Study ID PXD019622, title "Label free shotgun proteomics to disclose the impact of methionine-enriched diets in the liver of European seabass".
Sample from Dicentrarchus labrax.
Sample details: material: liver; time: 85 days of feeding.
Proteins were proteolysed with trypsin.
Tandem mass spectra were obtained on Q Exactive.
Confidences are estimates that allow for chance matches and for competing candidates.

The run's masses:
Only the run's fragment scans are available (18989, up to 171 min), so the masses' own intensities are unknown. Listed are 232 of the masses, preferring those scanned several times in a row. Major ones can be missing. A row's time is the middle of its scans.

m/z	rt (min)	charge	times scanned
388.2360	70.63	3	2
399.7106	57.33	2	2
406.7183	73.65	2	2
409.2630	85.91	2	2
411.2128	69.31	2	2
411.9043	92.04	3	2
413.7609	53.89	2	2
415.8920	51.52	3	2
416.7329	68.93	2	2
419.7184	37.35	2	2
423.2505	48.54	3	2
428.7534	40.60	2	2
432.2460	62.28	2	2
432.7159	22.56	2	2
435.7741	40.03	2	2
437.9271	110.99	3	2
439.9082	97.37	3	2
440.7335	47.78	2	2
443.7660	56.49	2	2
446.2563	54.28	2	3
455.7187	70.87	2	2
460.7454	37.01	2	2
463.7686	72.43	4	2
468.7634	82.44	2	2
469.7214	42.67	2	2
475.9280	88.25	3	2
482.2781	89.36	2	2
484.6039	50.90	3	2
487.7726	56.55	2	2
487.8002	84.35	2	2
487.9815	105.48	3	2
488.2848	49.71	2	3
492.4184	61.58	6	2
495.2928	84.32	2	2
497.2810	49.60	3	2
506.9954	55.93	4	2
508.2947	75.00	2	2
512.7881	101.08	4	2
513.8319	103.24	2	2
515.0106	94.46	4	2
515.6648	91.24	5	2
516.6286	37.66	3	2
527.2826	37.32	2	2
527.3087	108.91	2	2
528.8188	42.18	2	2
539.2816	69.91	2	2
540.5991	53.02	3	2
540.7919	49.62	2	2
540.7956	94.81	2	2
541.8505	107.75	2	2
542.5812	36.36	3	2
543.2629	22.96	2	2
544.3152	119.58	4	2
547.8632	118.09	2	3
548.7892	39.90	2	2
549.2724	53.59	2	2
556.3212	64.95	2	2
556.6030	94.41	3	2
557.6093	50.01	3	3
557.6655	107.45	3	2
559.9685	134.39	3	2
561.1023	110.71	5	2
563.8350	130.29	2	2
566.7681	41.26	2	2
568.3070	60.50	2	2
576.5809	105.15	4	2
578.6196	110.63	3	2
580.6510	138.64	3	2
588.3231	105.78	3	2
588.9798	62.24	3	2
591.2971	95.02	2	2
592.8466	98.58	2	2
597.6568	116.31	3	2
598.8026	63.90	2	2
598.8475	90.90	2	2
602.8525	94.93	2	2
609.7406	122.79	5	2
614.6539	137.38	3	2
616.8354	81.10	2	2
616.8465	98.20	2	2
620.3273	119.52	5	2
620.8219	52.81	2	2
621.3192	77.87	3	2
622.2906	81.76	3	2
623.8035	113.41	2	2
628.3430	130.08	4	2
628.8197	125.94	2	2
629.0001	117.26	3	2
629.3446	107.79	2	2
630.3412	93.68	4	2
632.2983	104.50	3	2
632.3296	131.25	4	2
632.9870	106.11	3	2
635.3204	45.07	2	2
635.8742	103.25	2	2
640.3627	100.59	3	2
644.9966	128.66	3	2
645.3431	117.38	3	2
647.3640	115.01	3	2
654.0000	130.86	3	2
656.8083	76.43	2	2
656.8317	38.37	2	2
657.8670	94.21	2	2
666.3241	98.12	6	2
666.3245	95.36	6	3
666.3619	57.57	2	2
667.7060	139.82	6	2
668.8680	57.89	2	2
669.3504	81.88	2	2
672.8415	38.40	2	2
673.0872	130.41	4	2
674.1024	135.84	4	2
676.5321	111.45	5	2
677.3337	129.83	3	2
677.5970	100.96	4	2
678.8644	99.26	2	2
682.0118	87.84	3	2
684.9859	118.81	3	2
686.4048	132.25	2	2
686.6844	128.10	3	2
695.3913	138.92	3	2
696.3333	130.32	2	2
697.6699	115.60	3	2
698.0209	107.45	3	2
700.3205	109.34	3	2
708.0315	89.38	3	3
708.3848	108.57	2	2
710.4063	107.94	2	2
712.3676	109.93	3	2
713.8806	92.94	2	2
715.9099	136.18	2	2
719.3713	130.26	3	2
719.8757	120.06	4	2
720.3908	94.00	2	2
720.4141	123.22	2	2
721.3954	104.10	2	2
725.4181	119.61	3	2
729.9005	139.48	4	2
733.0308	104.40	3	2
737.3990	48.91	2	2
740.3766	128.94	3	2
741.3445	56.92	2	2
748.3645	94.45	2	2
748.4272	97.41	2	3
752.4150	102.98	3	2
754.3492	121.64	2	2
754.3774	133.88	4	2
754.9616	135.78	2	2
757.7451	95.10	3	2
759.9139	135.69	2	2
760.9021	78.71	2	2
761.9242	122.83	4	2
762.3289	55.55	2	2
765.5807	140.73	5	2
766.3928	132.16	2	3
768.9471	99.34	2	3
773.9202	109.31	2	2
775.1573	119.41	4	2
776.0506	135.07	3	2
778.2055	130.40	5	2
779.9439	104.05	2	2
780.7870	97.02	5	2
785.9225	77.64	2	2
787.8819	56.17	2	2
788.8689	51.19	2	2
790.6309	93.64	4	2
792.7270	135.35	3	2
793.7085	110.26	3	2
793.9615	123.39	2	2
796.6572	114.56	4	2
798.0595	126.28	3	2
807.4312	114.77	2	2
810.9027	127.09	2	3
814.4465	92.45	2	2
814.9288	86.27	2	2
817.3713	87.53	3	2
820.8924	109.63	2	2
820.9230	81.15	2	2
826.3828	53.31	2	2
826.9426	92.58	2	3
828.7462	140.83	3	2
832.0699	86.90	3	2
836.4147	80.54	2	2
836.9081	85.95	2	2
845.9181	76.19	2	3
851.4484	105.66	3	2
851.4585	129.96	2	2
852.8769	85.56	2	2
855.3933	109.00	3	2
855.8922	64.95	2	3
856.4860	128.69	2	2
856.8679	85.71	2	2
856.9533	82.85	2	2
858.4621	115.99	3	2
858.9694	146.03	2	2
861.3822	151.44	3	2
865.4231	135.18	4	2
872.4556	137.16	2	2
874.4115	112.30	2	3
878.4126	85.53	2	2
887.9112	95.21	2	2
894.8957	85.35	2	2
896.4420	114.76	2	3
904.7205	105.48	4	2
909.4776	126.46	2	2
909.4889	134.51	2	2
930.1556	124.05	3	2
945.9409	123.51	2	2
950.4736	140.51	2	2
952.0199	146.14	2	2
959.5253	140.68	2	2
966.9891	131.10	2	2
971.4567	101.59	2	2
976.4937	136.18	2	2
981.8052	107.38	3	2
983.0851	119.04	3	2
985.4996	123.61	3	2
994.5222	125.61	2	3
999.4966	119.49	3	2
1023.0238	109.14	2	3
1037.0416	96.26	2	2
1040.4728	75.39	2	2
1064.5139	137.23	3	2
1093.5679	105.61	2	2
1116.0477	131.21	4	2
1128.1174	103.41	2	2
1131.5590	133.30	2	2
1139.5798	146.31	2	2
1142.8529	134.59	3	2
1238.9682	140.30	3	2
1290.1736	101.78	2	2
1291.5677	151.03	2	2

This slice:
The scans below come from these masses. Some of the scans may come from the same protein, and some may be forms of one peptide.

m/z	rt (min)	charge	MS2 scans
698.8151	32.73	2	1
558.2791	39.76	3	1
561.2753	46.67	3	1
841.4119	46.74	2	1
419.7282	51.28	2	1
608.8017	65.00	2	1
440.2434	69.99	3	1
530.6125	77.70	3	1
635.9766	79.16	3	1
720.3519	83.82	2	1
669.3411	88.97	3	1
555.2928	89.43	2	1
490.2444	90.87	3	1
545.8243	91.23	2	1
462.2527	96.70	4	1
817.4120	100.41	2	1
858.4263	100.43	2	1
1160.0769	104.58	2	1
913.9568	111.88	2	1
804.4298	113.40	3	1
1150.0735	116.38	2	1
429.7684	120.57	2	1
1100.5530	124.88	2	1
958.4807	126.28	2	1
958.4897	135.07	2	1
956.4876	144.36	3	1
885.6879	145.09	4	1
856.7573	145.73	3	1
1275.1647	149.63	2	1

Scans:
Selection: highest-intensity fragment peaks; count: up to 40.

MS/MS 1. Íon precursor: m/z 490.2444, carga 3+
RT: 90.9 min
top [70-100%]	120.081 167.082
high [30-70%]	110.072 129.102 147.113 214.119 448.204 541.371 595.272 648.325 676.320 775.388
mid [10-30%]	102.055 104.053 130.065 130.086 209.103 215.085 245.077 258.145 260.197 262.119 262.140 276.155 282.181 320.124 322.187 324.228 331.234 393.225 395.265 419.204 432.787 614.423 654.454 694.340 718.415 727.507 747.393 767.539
Assignments: Imm-E 102.055, Imm-F 120.081, y1-H2O 129.102, y1-NH3 130.086, y1 147.113, internal DE 245.077, y2-H2O 258.145, y2 276.155, internal FGD 320.124, b3 419.204, y4 448.204, y5 595.272, a5 648.325, b5 676.320, y6 694.340, a6 747.393, b6 775.388
ID: FRDWAVVFGDEK
Match probability: 0.99
Source protein: B30.2/SPRY domain-containing protein (spryd4, A0A8C4IJ17)

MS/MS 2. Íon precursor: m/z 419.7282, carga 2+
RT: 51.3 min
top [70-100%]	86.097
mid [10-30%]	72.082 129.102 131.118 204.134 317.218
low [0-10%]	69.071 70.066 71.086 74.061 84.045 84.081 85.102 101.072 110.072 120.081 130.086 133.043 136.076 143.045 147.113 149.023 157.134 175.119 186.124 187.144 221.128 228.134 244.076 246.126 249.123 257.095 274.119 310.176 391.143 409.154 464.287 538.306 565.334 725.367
Assignments: Imm-T 74.061, Imm-K-NH3 84.081, Imm-L/I 86.097, Imm-F 120.081, y1-H2O 129.102, y1-NH3 130.086, Imm-C(cam) 133.043, y1 147.113, y2-H2O 186.124, y2 204.134, internal TF-CO 221.128, a2 246.126, internal TF 249.123, b2 274.119, y3 317.218, internal C(cam)TF-H2O 391.143, internal C(cam)TF 409.154, y4 464.287, y5 565.334, y6 725.367
ID: IC(cam)TFLGK
Match probability: 0.99
Source protein: Sulfotransferase (sult3st1, A0A8C4E6I1)

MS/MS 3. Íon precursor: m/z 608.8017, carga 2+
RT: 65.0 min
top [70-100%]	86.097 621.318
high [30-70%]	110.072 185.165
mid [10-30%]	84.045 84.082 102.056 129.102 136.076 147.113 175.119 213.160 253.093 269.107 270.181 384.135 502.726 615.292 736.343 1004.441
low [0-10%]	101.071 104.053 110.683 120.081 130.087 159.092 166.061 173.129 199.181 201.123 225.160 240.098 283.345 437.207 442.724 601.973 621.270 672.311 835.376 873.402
Assignments: Imm-L/I 86.097, Imm-M 104.053, Imm-H 110.072, Imm-F 120.081, y1 175.119, a2 185.165, b2 213.160, internal HD 253.093, internal MH 269.107, internal MHD 384.135, y7^2 437.207, y8^2 502.726, y5 621.318, y6 736.343, y7 873.402, y8 1004.441
ID: VIMHDPFAMR
Match probability: 0.99
Source protein: phosphoenolpyruvate carboxykinase (GTP) (pck2, A0A8C4DW15)

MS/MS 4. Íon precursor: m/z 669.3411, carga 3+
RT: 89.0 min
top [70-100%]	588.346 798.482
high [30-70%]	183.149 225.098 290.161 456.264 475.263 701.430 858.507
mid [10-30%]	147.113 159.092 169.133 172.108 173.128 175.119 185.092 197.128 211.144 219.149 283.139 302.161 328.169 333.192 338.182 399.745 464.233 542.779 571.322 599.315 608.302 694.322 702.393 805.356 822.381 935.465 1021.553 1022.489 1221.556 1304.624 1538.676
Assignments: y1 147.113, Imm-W 159.092, a2 219.149, internal PGQ 283.139, internal PVM 328.169, y2 333.192, internal KPVM 456.264, y3 464.233, y5 694.322, y6-NH3 805.356, y6 822.381, y7 935.465, y8 1022.489, y11 1304.624
ID: FVKPVMPGQSLQTEMWK
Match probability: 0.90
Source protein: Peroxisomal multifunctional enzyme type 2 (hsd17b4, A0A8C4I4R0)

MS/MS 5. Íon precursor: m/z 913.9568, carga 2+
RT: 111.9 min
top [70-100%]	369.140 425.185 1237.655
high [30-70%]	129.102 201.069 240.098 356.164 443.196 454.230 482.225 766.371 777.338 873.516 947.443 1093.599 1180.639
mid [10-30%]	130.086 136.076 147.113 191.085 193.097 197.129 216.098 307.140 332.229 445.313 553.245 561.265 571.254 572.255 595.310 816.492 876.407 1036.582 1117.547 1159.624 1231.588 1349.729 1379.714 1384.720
Assignments: y1-H2O 129.102, y1-NH3 130.086, Imm-Y 136.076, y1 147.113, a2 197.129, y3 332.229, b3 356.164, b4-H2O 425.185, b4 443.196, y4 445.313, b5-H2O 572.255, y8 816.492, y9 873.516, y10 1036.582, y11 1093.599, y12 1180.639, y13 1237.655, y14 1384.720
ID: (pyro)-QIMSFGSGYGGNSLLGKK
Match probability: 0.99
Source protein: phosphoenolpyruvate carboxykinase (GTP) (pck2, A0A8C4DW15)

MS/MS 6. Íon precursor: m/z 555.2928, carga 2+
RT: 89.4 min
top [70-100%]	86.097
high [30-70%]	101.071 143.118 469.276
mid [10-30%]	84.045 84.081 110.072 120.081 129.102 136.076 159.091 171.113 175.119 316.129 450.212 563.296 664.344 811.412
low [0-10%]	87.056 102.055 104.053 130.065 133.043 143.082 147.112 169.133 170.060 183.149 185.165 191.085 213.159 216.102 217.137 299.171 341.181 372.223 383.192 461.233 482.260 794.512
Assignments: Imm-Q-NH3 84.045, Imm-L/I 86.097, Imm-Q 101.071, Imm-M 104.053, Imm-F 120.081, a2 143.118, b2 171.113, y1 175.119, b3 299.171, y4 450.212, y8-H2O^2 461.233, y5 563.296, y6 664.344, y7 811.412
ID: GLQFTLGMSR
Match probability: 0.99
Source protein: UDP-glucose ceramide glucosyltransferase-like 1 (uggt2, A0A8C4IHV4)

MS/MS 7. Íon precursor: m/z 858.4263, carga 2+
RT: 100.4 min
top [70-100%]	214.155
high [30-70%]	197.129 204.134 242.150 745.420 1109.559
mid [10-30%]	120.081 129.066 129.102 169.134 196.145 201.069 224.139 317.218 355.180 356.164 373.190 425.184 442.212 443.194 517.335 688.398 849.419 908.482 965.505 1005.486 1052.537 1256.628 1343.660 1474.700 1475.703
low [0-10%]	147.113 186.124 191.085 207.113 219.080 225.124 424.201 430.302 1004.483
Assignments: Imm-F 120.081, y1-H2O 129.102, y1 147.113, y2-H2O 186.124, internal MS-CO 191.085, internal MS-H2O 201.069, y2 204.134, a2 214.155, internal MS 219.080, b2-H2O 224.139, b2-NH3 225.124, b2 242.150, y3 317.218, b3-H2O 355.180, b3-NH3 356.164, b3 373.190, y4 430.302, b4-H2O 442.212, b4-NH3 443.194, y5 517.335, y7 688.398, y8 745.420, precursor-H2O^2 849.419, y9 908.482, y10 965.505, y11 1052.537, y12 1109.559, y13 1256.628, y14 1343.660, y15 1474.700, y15+i 1475.703
ID: QIMSFGSGYGGNSLLGK
Match probability: 0.99
Source protein: phosphoenolpyruvate carboxykinase (GTP) (pck2, A0A8C4DW15)

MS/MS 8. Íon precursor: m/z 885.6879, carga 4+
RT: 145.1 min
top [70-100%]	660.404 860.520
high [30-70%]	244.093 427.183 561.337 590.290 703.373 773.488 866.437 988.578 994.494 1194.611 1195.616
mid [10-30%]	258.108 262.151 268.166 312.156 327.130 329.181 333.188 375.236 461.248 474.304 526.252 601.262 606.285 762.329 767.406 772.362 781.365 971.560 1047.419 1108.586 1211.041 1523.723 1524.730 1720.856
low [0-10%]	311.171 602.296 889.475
Assignments: b2 244.093, internal QE 258.108, y2 262.151, internal TVQ-H2O 311.171, internal TVQ 329.181, y3 375.236, y4 474.304, y5 561.337, y6 660.404, b6 772.362, y7 773.488, y8 860.520, y9-NH3 971.560, y9 988.578, b8 1047.419, b21-H2O^2 1211.041
ID: DQWDKVC(cam)DFTDATKPSTVQESLQSIVSVLSR
Match probability: 0.90
Source protein: Peroxisomal multifunctional enzyme type 2 (hsd17b4, A0A8C4I4R0)

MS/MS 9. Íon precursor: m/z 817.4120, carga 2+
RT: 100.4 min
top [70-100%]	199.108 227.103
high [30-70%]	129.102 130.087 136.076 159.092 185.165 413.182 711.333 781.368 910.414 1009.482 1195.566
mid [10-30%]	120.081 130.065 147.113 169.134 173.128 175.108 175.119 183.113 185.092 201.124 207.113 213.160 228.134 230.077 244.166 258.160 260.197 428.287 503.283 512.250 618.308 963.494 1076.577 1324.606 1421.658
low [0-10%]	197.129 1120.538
Assignments: y1-H2O 129.102, y1-NH3 130.087, Imm-Y 136.076, y1 147.113, Imm-W 159.092, internal VP-CO 169.134, a2 185.165, internal VP 197.129, internal PE-CO 199.108, b2 213.160, internal PE 227.103, internal DN 230.077, y2 260.197, internal PEW 413.182, y4 503.283, internal VPEW 512.250, y5 618.308, y11^2 711.333, y6 781.368, y7 910.414, y8 1009.482, y9 1195.566, y10 1324.606, y11 1421.658
ID: IVPEWVEYDNEIK
Match probability: 0.99
Source protein: UDP-glucose ceramide glucosyltransferase-like 1 (uggt2, A0A8C4IHV4)

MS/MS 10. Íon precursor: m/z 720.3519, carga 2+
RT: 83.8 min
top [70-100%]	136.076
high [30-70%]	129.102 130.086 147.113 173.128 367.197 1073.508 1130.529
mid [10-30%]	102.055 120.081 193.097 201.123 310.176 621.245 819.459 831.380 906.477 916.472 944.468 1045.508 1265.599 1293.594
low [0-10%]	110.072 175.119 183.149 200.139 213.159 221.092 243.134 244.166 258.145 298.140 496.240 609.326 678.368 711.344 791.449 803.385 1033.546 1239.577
Assignments: Imm-E 102.055, y1-H2O 129.102, y1-NH3 130.086, y1 147.113, a2 173.128, b2 201.123, y2-H2O 258.145, b3-H2O 298.140, y6 678.368, precursor-H2O^2 711.344, y7 791.449, y8 906.477, y11 1239.577, a12 1265.599, b12 1293.594
ID: SLDSMDLTTSIEK
Match probability: 0.90
Source protein: SKI2 subunit of superkiller complex (skic2, A0A8C4E8N0)

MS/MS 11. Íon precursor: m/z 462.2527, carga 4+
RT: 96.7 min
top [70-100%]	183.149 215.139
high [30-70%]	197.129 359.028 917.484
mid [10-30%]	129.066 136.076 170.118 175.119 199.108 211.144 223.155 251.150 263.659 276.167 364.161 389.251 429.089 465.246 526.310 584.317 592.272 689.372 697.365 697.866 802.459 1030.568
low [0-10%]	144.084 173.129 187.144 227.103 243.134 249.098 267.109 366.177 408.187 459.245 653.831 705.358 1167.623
Assignments: Imm-Y 136.076, y1 175.119, internal IP-CO 183.149, internal PE-CO 199.108, internal IP 211.144, a2 215.139, internal HI-CO 223.155, internal PE 227.103, b2 243.134, internal EH-H2O 249.098, internal HI 251.150, y4^2 263.659, internal EH 267.109, y2 276.167, internal PEH 364.161, internal HID 366.177, y3 389.251, y7^2 459.245, y11^3 465.246, y4 526.310, y9^2 584.317, internal PEHID 592.272, y5 689.372, y11^2 697.365, y11^2+i 697.866, internal PEHIDI 705.358, y6 802.459, y7 917.484, y8 1030.568, y9 1167.623
ID: EIPIPEHIDIYHLTR
Match probability: 0.99
Source protein: ATP-binding cassette sub-family F member 2 (abcf2b, A0A8C4GMJ8)

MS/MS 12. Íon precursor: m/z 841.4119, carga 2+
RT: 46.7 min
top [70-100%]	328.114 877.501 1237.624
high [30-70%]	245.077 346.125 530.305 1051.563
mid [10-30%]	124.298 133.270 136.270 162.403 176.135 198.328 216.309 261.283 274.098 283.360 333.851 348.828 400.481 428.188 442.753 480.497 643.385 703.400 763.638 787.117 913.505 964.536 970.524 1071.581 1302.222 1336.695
Assignments: b2 245.077, b3-H2O 328.114, b3 346.125, y5 530.305, y6 643.385, y8 877.501, y9 964.536, y10 1051.563, y12 1237.624, y13 1336.695
ID: DETVGESSPHIANIGR
Match probability: 0.99
Source protein: F-actin-capping protein subunit beta (capzb, A0A8C4EBM5)

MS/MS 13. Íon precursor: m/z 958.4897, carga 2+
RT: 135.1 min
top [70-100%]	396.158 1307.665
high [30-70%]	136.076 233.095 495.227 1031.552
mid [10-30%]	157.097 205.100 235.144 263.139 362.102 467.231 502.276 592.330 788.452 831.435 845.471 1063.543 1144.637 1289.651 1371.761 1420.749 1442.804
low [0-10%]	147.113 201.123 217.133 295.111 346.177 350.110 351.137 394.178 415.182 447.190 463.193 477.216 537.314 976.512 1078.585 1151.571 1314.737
Assignments: Imm-Y 136.076, y1 147.113, internal VG 157.097, internal LS 201.123, a2 205.100, b2 233.095, internal YV-CO 235.144, internal YV 263.139, internal MY 295.111, internal MYV 394.178, b3 396.158, a4 467.231, b4-H2O 477.216, b4 495.227, y6 592.330, y8 788.452, y9 845.471, y10 976.512, y11 1063.543, y13-H2O 1289.651, y13 1307.665, y14 1420.749
ID: TMYVIPFSMGPVGSTLSK with an M+1 precursor
Match probability: 0.99
Source protein: phosphoenolpyruvate carboxykinase (GTP) (pck2, A0A8C4DW15)

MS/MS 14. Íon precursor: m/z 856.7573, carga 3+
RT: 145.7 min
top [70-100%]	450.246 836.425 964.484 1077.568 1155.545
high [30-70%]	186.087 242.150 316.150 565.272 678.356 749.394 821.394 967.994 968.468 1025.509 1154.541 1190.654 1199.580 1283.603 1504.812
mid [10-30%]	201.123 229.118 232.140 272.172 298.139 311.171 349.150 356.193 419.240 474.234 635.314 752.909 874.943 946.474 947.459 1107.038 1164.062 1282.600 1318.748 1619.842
Assignments: internal AN 186.087, internal VE-CO 201.123, internal VE 229.118, y2 232.140, b3 242.150, internal SVE-H2O 298.139, internal SVE 316.150, internal ANY 349.150, b4 356.193, y4 450.246, y9-NH3^2 474.234, y5 565.272, y6 678.356, y7 749.394, y14^2 752.909, y8 836.425, y16^2 874.943, y9-H2O 946.474, y9-NH3 947.459, y9 964.484, y18^2 967.994, y19^2 1025.509, y10 1077.568, y20^2 1107.038, y21-NH3^2 1155.545, y21^2 1164.062, y11 1190.654, y22^2 1199.580, y12 1318.748, y14 1504.812, y15 1619.842
ID: AVANYDSVEDGEKLIQSALDAFGR
Match probability: 0.99
Source protein: Peroxisomal multifunctional enzyme type 2 (hsd17b4, A0A8C4I4R0)

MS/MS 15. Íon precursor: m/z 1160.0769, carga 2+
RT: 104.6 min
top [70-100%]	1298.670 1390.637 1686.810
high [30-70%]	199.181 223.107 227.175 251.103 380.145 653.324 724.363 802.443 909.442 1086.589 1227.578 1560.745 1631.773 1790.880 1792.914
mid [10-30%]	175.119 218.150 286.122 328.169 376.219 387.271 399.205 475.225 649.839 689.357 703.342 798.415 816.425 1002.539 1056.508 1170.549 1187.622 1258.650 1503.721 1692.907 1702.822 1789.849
Assignments: a2 199.181, y2 218.150, internal YS-CO 223.107, b2 227.175, internal YS 251.103, y4 376.219, y6 653.324, y7 724.363, b9-H2O 798.415, b9 816.425, y9 909.442, y10 1056.508, y11 1170.549, y12 1227.578, y13 1390.637, y14 1503.721, y15 1560.745, y16 1631.773, y17 1702.822, y18 1789.849
ID: IIMTASAAGIYGNFGQANYSAAK
Match probability: 0.99
Source protein: Peroxisomal multifunctional enzyme type 2 (hsd17b4, A0A8C4I4R0)

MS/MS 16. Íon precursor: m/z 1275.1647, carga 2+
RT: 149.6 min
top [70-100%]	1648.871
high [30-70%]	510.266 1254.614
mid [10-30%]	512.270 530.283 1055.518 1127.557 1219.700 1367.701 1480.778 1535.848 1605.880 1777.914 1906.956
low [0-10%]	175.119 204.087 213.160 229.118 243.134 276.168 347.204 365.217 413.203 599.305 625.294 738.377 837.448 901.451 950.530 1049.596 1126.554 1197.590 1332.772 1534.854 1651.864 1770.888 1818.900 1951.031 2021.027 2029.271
Assignments: y1 175.119, b2 213.160, internal LD 229.118, internal EL 243.134, y2 276.168, y3 347.204, y4 510.266, b5-H2O 512.270, b5 530.283, y5 625.294, y6 738.377, y7 837.448, b8 901.451, y9 1055.518, y10 1126.554, y10+i 1127.557, y11 1197.590, y12 1254.614, y13 1367.701, y14 1480.778, y16 1648.871, y17 1777.914, y18 1906.956
ID: VLTSELEEPALLGAASMVLDYATR
Match probability: 0.99
Source protein: Bifunctional UDP-N-acetylglucosamine 2-epimerase/N-acetylmannosamine kinase (gne, A0A8C4E0Z5)

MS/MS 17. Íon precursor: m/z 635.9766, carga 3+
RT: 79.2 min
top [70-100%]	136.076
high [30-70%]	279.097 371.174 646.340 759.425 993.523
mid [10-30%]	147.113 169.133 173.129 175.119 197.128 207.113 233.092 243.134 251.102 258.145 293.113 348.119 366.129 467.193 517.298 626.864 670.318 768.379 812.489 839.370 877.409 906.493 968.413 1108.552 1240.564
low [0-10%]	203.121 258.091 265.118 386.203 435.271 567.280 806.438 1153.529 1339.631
Assignments: y1 175.119, b2 258.091, b3 371.174, y3 435.271, y11^2 670.318, y13^2 768.379, y6 839.370, y7 968.413, y9 1153.529, y10 1240.564, y11 1339.631
ID: C(cam)PIPVVSGKEC(cam)EDIFR
Match probability: 0.99
Source protein: Fibrinogen beta chain (fgb, A0A8C4DSN1)

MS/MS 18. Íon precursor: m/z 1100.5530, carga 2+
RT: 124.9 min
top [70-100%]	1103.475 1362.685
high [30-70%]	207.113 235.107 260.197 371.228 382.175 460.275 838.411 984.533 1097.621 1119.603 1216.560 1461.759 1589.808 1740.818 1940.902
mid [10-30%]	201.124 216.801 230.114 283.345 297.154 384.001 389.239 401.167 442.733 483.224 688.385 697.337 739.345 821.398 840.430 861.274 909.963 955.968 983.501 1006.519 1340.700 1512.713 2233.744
Assignments: a2 207.113, internal TQ 230.114, b2 235.107, y2 260.197, internal PAQ 297.154, y3-H2O 371.228, b3 382.175, y3 389.239, y4 460.275, b4 483.224, y6 688.385, b6 739.345, b7 838.411, y17^2 909.963, y18^2 983.501, y9 984.533, y10 1097.621, b10 1103.475, b11 1216.560, y13 1362.685, y14 1461.759, b14 1512.713, y15 1589.808, b16 1740.818, b18 1940.902
ID: AYFTQQVGADLPAQVEAELK and a sodium ion in place of a proton (+21.982 Da), position not fixed by the fragments
Match probability: 0.90
Source protein: phosphoenolpyruvate carboxykinase (GTP) (pck2, A0A8C4DW15)

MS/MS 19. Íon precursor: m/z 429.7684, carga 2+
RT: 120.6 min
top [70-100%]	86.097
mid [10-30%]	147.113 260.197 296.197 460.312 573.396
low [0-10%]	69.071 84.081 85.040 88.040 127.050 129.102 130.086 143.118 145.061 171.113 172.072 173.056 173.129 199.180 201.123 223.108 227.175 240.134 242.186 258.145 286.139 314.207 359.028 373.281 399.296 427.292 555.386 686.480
Assignments: Imm-K-NH3 84.081, Imm-L/I 86.097, a1 88.040, y1-H2O 129.102, y1-NH3 130.086, internal GI-CO 143.118, a2 145.061, y1 147.113, internal GI 171.113, b2 173.056, internal LS-CO 173.129, internal IL-CO 199.180, internal LS 201.123, internal IL 227.175, y2-H2O 242.186, a3 258.145, y2 260.197, b3 286.139, internal ILS-H2O 296.197, internal ILS 314.207, y3 373.281, internal ILSL 427.292, y4 460.312, y5-H2O 555.386, y5 573.396, y6 686.480
ID: DGILSLLK
Match probability: 0.99
Source protein: DnaJ homolog subfamily B member 11 (dnajb11, A0A8C4P1G2)

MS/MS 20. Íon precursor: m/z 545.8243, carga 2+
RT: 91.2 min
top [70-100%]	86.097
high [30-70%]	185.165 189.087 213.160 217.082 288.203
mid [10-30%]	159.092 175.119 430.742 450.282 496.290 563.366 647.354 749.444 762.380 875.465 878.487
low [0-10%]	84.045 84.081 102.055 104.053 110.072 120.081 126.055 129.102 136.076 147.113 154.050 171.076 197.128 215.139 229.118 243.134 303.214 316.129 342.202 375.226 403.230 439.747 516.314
Assignments: Imm-E-H2O 84.045, Imm-K-NH3 84.081, Imm-L/I 86.097, Imm-E 102.055, Imm-F 120.081, Imm-W 159.092, y1 175.119, a2 185.165, b2 213.160, internal LE-CO 215.139, internal LE 243.134, y2 303.214, internal EW 316.129, b3 342.202, y5^2 375.226, y6-H2O^2 430.742, y6^2 439.747, y3 450.282, y7^2 496.290, y4 563.366, y5 749.444, y6 878.487
ID: VLEWIFKR
Match probability: 0.99
Source protein: phosphoenolpyruvate carboxykinase (GTP) (pck2, A0A8C4DW15)
Another precursor seems to contribute: SEIDMLDIR (2+), giving b2 217.082, y2 288.203, y3 403.230, y4 516.314, y5 647.354, y6 762.380, y7 875.465

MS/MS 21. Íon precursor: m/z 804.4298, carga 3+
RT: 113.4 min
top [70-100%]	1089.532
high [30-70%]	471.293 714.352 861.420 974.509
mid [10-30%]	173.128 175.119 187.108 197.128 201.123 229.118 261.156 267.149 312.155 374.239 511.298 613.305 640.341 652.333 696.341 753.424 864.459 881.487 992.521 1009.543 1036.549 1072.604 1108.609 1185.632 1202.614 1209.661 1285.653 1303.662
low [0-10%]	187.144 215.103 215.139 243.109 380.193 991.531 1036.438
Assignments: none
ID: no peptide assigned

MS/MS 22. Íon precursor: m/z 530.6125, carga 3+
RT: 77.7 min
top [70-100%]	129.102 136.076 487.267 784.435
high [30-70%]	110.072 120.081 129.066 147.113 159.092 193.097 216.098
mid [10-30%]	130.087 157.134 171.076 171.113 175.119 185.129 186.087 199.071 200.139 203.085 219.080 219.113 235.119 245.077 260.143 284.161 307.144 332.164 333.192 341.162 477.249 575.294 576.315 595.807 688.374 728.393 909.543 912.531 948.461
Assignments: y1-H2O 129.102, y1-NH3 130.087, y1 147.113, Imm-W 159.092, b2-NH3 199.071, b2 216.098, y2 333.192, internal PGW 341.162, y4 487.267, y10^2 595.807, y7 784.435, y8 912.531
ID: TNLAMM(ox)KPSLPGWK
Match probability: 0.50
Other candidates: TNLAM(ox)MKPSLPGWK, 0.45
Source protein: phosphoenolpyruvate carboxykinase (GTP) (pck2, A0A8C4DW15)

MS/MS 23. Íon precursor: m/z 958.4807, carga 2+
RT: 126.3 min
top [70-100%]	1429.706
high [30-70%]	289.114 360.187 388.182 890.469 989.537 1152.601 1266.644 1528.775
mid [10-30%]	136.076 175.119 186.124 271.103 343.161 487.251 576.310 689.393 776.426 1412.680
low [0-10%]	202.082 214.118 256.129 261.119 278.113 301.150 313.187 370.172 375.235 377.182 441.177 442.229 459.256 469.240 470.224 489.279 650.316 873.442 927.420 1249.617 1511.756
Assignments: Imm-Y 136.076, y1 175.119, internal NV-CO 186.124, internal SN 202.082, internal NV 214.118, a3 261.119, b3-H2O 271.103, internal YN 278.113, b3 289.114, internal SNV 301.150, internal NVV 313.187, a4 360.187, b4-H2O 370.172, y3 375.235, internal VYN 377.182, b4 388.182, internal YNY 441.177, a5 459.256, b5-H2O 469.240, b5-NH3 470.224, b5 487.251, y4 489.279, y5 576.310, b6 650.316, y6 689.393, y7 776.426, y8-NH3 873.442, y8 890.469, b8 927.420, y9 989.537, y10 1152.601, y11-NH3 1249.617, y11 1266.644, y12-NH3 1412.680, y12 1429.706, y13-NH3 1511.756, y13 1528.775
ID: SSNVVYNYVNSISNSLR
Match probability: 0.99
Source protein: Fibrinogen beta chain (fgb, A0A8C4DSN1)

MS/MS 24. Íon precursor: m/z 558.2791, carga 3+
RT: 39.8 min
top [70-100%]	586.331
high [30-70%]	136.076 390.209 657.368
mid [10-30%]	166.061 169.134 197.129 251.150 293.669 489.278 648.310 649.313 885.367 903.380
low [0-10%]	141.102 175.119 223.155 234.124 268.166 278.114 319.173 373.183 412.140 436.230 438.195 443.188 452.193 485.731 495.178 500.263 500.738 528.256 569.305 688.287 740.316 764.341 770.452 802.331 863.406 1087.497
Assignments: Imm-Y 136.076, internal PV-CO 169.134, y1 175.119, internal PV 197.129, internal IH-CO 223.155, internal IH 251.150, internal APV 268.166, b2 278.114, y6^2 293.669, y3 319.173, b3-H2O 373.183, y4 390.209, internal HC(cam)N 412.140, b7-H2O^2 443.188, b7^2 452.193, y5 489.278, a4 500.263, b4 528.256, y6-NH3 569.305, y6 586.331, y7 657.368, b5 688.287, y8 770.452, b6 802.331, b7-H2O 885.367, b7 903.380, b9 1087.497
ID: YNIHC(cam)NTIAPVAGSR
Match probability: 0.99
Source protein: Peroxisomal multifunctional enzyme type 2 (hsd17b4, A0A8C4I4R0)

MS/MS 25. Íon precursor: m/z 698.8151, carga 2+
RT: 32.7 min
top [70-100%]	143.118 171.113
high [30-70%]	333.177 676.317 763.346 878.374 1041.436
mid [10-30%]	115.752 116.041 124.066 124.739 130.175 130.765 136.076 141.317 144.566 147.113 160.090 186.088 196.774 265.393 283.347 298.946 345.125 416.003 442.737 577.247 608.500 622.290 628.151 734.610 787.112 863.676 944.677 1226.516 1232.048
Assignments: Imm-Y 136.076, a2 143.118, y1 147.113, b2 171.113, internal AN 186.088, y3 333.177, y5 577.247, y6 676.317, y7 763.346, y8 878.374, y9 1041.436, y11 1226.516
ID: AVANYDSVEDGEK
Match probability: 0.99
Source protein: Peroxisomal multifunctional enzyme type 2 (hsd17b4, A0A8C4I4R0)

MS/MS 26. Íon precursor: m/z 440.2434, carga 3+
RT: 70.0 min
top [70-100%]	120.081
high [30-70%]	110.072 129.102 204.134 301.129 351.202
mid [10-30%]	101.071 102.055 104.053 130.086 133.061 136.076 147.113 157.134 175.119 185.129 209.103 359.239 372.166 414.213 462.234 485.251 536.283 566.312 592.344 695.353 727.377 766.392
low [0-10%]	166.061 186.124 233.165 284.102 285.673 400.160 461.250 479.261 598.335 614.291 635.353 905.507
Assignments: Imm-Q 101.071, Imm-E 102.055, Imm-H 110.072, Imm-F 120.081, y1-H2O 129.102, y1-NH3 130.086, Imm-Y 136.076, y1 147.113, internal AL-CO 157.134, internal AL 185.129, y2-H2O 186.124, y2 204.134, internal HA 209.103, internal YH 301.129, y3 351.202, internal YHA 372.166, b3 414.213, y4-H2O 461.250, y4-NH3 462.234, y4 479.261, b4 485.251, y5 592.344, b5 598.335, b6 727.377, y8 905.507
ID: IYHALELQFGK
Match probability: 0.99
Source protein: Bifunctional UDP-N-acetylglucosamine 2-epimerase/N-acetylmannosamine kinase (gne, A0A8C4E0Z5)

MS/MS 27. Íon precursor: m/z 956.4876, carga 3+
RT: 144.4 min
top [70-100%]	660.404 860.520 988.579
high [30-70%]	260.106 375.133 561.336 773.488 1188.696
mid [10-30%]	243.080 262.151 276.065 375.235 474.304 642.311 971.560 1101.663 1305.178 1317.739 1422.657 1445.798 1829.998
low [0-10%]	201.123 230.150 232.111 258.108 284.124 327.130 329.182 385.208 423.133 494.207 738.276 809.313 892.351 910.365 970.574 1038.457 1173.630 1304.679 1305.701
Against scan 8, this peptide measures about 672.28 Da lighter. Shared peaks include scan 8's y2, y3, y4, y5, y6, y7, y8 and y9. Shifted by that mass: scan 8's b8 to 375.133 (b3 here).
Assignments: internal TV 201.123, internal TK 230.150, a2 232.111, internal QE 258.108, b2 260.106, y2 262.151, internal C(cam)D 276.065, internal TVQ 329.182, b3 375.133, y3 375.235, internal PSTV 385.208, internal C(cam)DF 423.133, y4 474.304, y5 561.336, internal PSTVQE 642.311, y6 660.404, b6 738.276, y7 773.488, b7 809.313, y8 860.520, b8-H2O 892.351, b8 910.365, y9-H2O 970.574, y9-NH3 971.560, y9 988.579, b9 1038.457, y10 1101.663, y22^2 1173.630, y11 1188.696, y24^2 1304.679, y24^2+i 1305.178, y12 1317.739, b13 1422.657, y13 1445.798, y17 1829.998
ID: VC(cam)DFTDATKPSTVQESLQSIVSVLSR
Match probability: 0.99
Source protein: Peroxisomal multifunctional enzyme type 2 (hsd17b4, A0A8C4I4R0)

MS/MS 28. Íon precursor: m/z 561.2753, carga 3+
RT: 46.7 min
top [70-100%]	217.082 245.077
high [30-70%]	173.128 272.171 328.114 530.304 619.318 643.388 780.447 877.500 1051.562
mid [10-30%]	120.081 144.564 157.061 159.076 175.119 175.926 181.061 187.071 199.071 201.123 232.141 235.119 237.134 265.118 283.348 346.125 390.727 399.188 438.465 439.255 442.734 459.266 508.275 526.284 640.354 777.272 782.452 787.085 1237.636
Same neutral mass as scan 12, in a different charge state and at about the same time. Recurring here: scan 12's b2, b3, y5, y6, y8, y10 and y12.
Assignments: internal GE-CO 159.076, internal TV-CO 173.128, y1 175.119, internal GE 187.071, internal TV 201.123, a2 217.082, y2 232.141, internal PH 235.119, b2 245.077, b3-H2O 328.114, b3 346.125, y7^2 390.727, y8^2 439.255, y4 459.266, y10^2 526.284, y5 530.304, y12^2 619.318, y6 643.388, y7 780.447, y8 877.500, y10 1051.562, y12 1237.636
ID: DETVGESSPHIANIGR
Match probability: 0.99
Source protein: F-actin-capping protein subunit beta (capzb, A0A8C4EBM5)

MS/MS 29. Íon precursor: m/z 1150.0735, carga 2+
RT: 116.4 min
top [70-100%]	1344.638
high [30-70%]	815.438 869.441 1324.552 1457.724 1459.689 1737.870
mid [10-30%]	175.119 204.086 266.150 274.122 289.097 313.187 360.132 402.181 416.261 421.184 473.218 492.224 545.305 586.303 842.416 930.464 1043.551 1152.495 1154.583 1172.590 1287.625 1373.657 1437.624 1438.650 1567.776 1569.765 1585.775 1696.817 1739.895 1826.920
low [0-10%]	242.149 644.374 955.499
Assignments: y1 175.119, internal LQ 242.149, internal C(cam)L 274.122, internal QC(cam) 289.097, b3 313.187, internal AQC(cam) 360.132, internal QC(cam)L 402.181, y3 416.261, b4 473.218, y4 545.305, b5 586.303, y5 644.374, y7 815.438, b7 842.416, y8 930.464, b8 955.499, y9 1043.551, y10-H2O 1154.583, y10 1172.590, y11 1287.625, y12 1344.638, y13 1457.724, y14-H2O 1567.776, y14 1585.775, y15-NH3 1696.817, y16 1826.920
ID: LAQC(cam)LQQIGDELDGNVELQR
Match probability: 0.99
Source protein: BCL2 associated X, apoptosis regulator a (LOC127355907, A0A8C4H3M6)

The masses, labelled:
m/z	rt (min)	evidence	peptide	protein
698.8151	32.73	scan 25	AVANYDSVEDGEK	hsd17b4
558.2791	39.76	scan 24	YNIHC(cam)NTIAPVAGSR	hsd17b4
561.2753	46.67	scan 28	DETVGESSPHIANIGR	capzb
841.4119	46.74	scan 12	DETVGESSPHIANIGR	capzb
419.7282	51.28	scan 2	IC(cam)TFLGK	sult3st1
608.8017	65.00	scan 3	VIMHDPFAMR	pck2
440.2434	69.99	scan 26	IYHALELQFGK	gne
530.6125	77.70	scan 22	TNLAMM(ox)KPSLPGWK (site uncertain)	pck2
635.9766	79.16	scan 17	C(cam)PIPVVSGKEC(cam)EDIFR	fgb
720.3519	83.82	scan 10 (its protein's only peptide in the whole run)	SLDSMDLTTSIEK	skic2 (rests on one peptide)
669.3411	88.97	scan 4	FVKPVMPGQSLQTEMWK	hsd17b4
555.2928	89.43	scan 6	GLQFTLGMSR	uggt2
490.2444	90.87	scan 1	FRDWAVVFGDEK	spryd4
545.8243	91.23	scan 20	VLEWIFKR	pck2
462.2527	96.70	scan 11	EIPIPEHIDIYHLTR	abcf2b
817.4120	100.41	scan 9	IVPEWVEYDNEIK	uggt2
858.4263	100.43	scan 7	QIMSFGSGYGGNSLLGK	pck2
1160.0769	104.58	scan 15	IIMTASAAGIYGNFGQANYSAAK	hsd17b4
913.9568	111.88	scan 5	(pyro)-QIMSFGSGYGGNSLLGKK	pck2
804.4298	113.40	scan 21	not assigned	-
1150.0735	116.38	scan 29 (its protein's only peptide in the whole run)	LAQC(cam)LQQIGDELDGNVELQR	BCL2 associated X, apoptosis regulator a (A0A8C4H3M6) (rests on one peptide)
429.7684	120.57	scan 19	DGILSLLK	dnajb11
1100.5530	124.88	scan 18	AYFTQQVGADLPAQVEAELK with a sodium ion in place of a proton (+21.982 Da) (unlocalised)	pck2
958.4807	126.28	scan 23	SSNVVYNYVNSISNSLR	fgb
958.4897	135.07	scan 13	TMYVIPFSMGPVGSTLSK with an M+1 precursor	pck2
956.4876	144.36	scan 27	VC(cam)DFTDATKPSTVQESLQSIVSVLSR	hsd17b4
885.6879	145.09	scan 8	DQWDKVC(cam)DFTDATKPSTVQESLQSIVSVLSR	hsd17b4
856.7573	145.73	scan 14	AVANYDSVEDGEKLIQSALDAFGR	hsd17b4
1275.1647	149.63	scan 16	VLTSELEEPALLGAASMVLDYATR	gne

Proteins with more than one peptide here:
- Scans 3, 5, 7, 13, 18, 20 and 22: 7 peptides of phosphoenolpyruvate carboxykinase (GTP) (pck2, A0A8C4DW15). These scans cover residues 167-184, 257-274, 321-334, 503-512, 566-573 and 628-647 of its 655 residues.
- Scans 4, 8, 14, 15, 24, 25 and 27: 7 peptides of Peroxisomal multifunctional enzyme type 2 (hsd17b4, A0A8C4I4R0). These scans cover residues 67-90, 144-166, 183-197, 269-299 and 561-577 of its 734 residues.
- Scans 6 and 9: 2 peptides of UDP-glucose ceramide glucosyltransferase-like 1 (uggt2, A0A8C4IHV4). These scans cover residues 1098-1107 and 1503-1515 of its 1549 residues.
- Scans 16 and 26: 2 peptides of Bifunctional UDP-N-acetylglucosamine 2-epimerase/N-acetylmannosamine kinase (gne, A0A8C4E0Z5). These scans cover residues 376-386 and 729-752 of its 755 residues.
- Scans 17 and 23: 2 peptides of Fibrinogen beta chain (fgb, A0A8C4DSN1). These scans cover residues 143-159 and 234-249 of its 493 residues.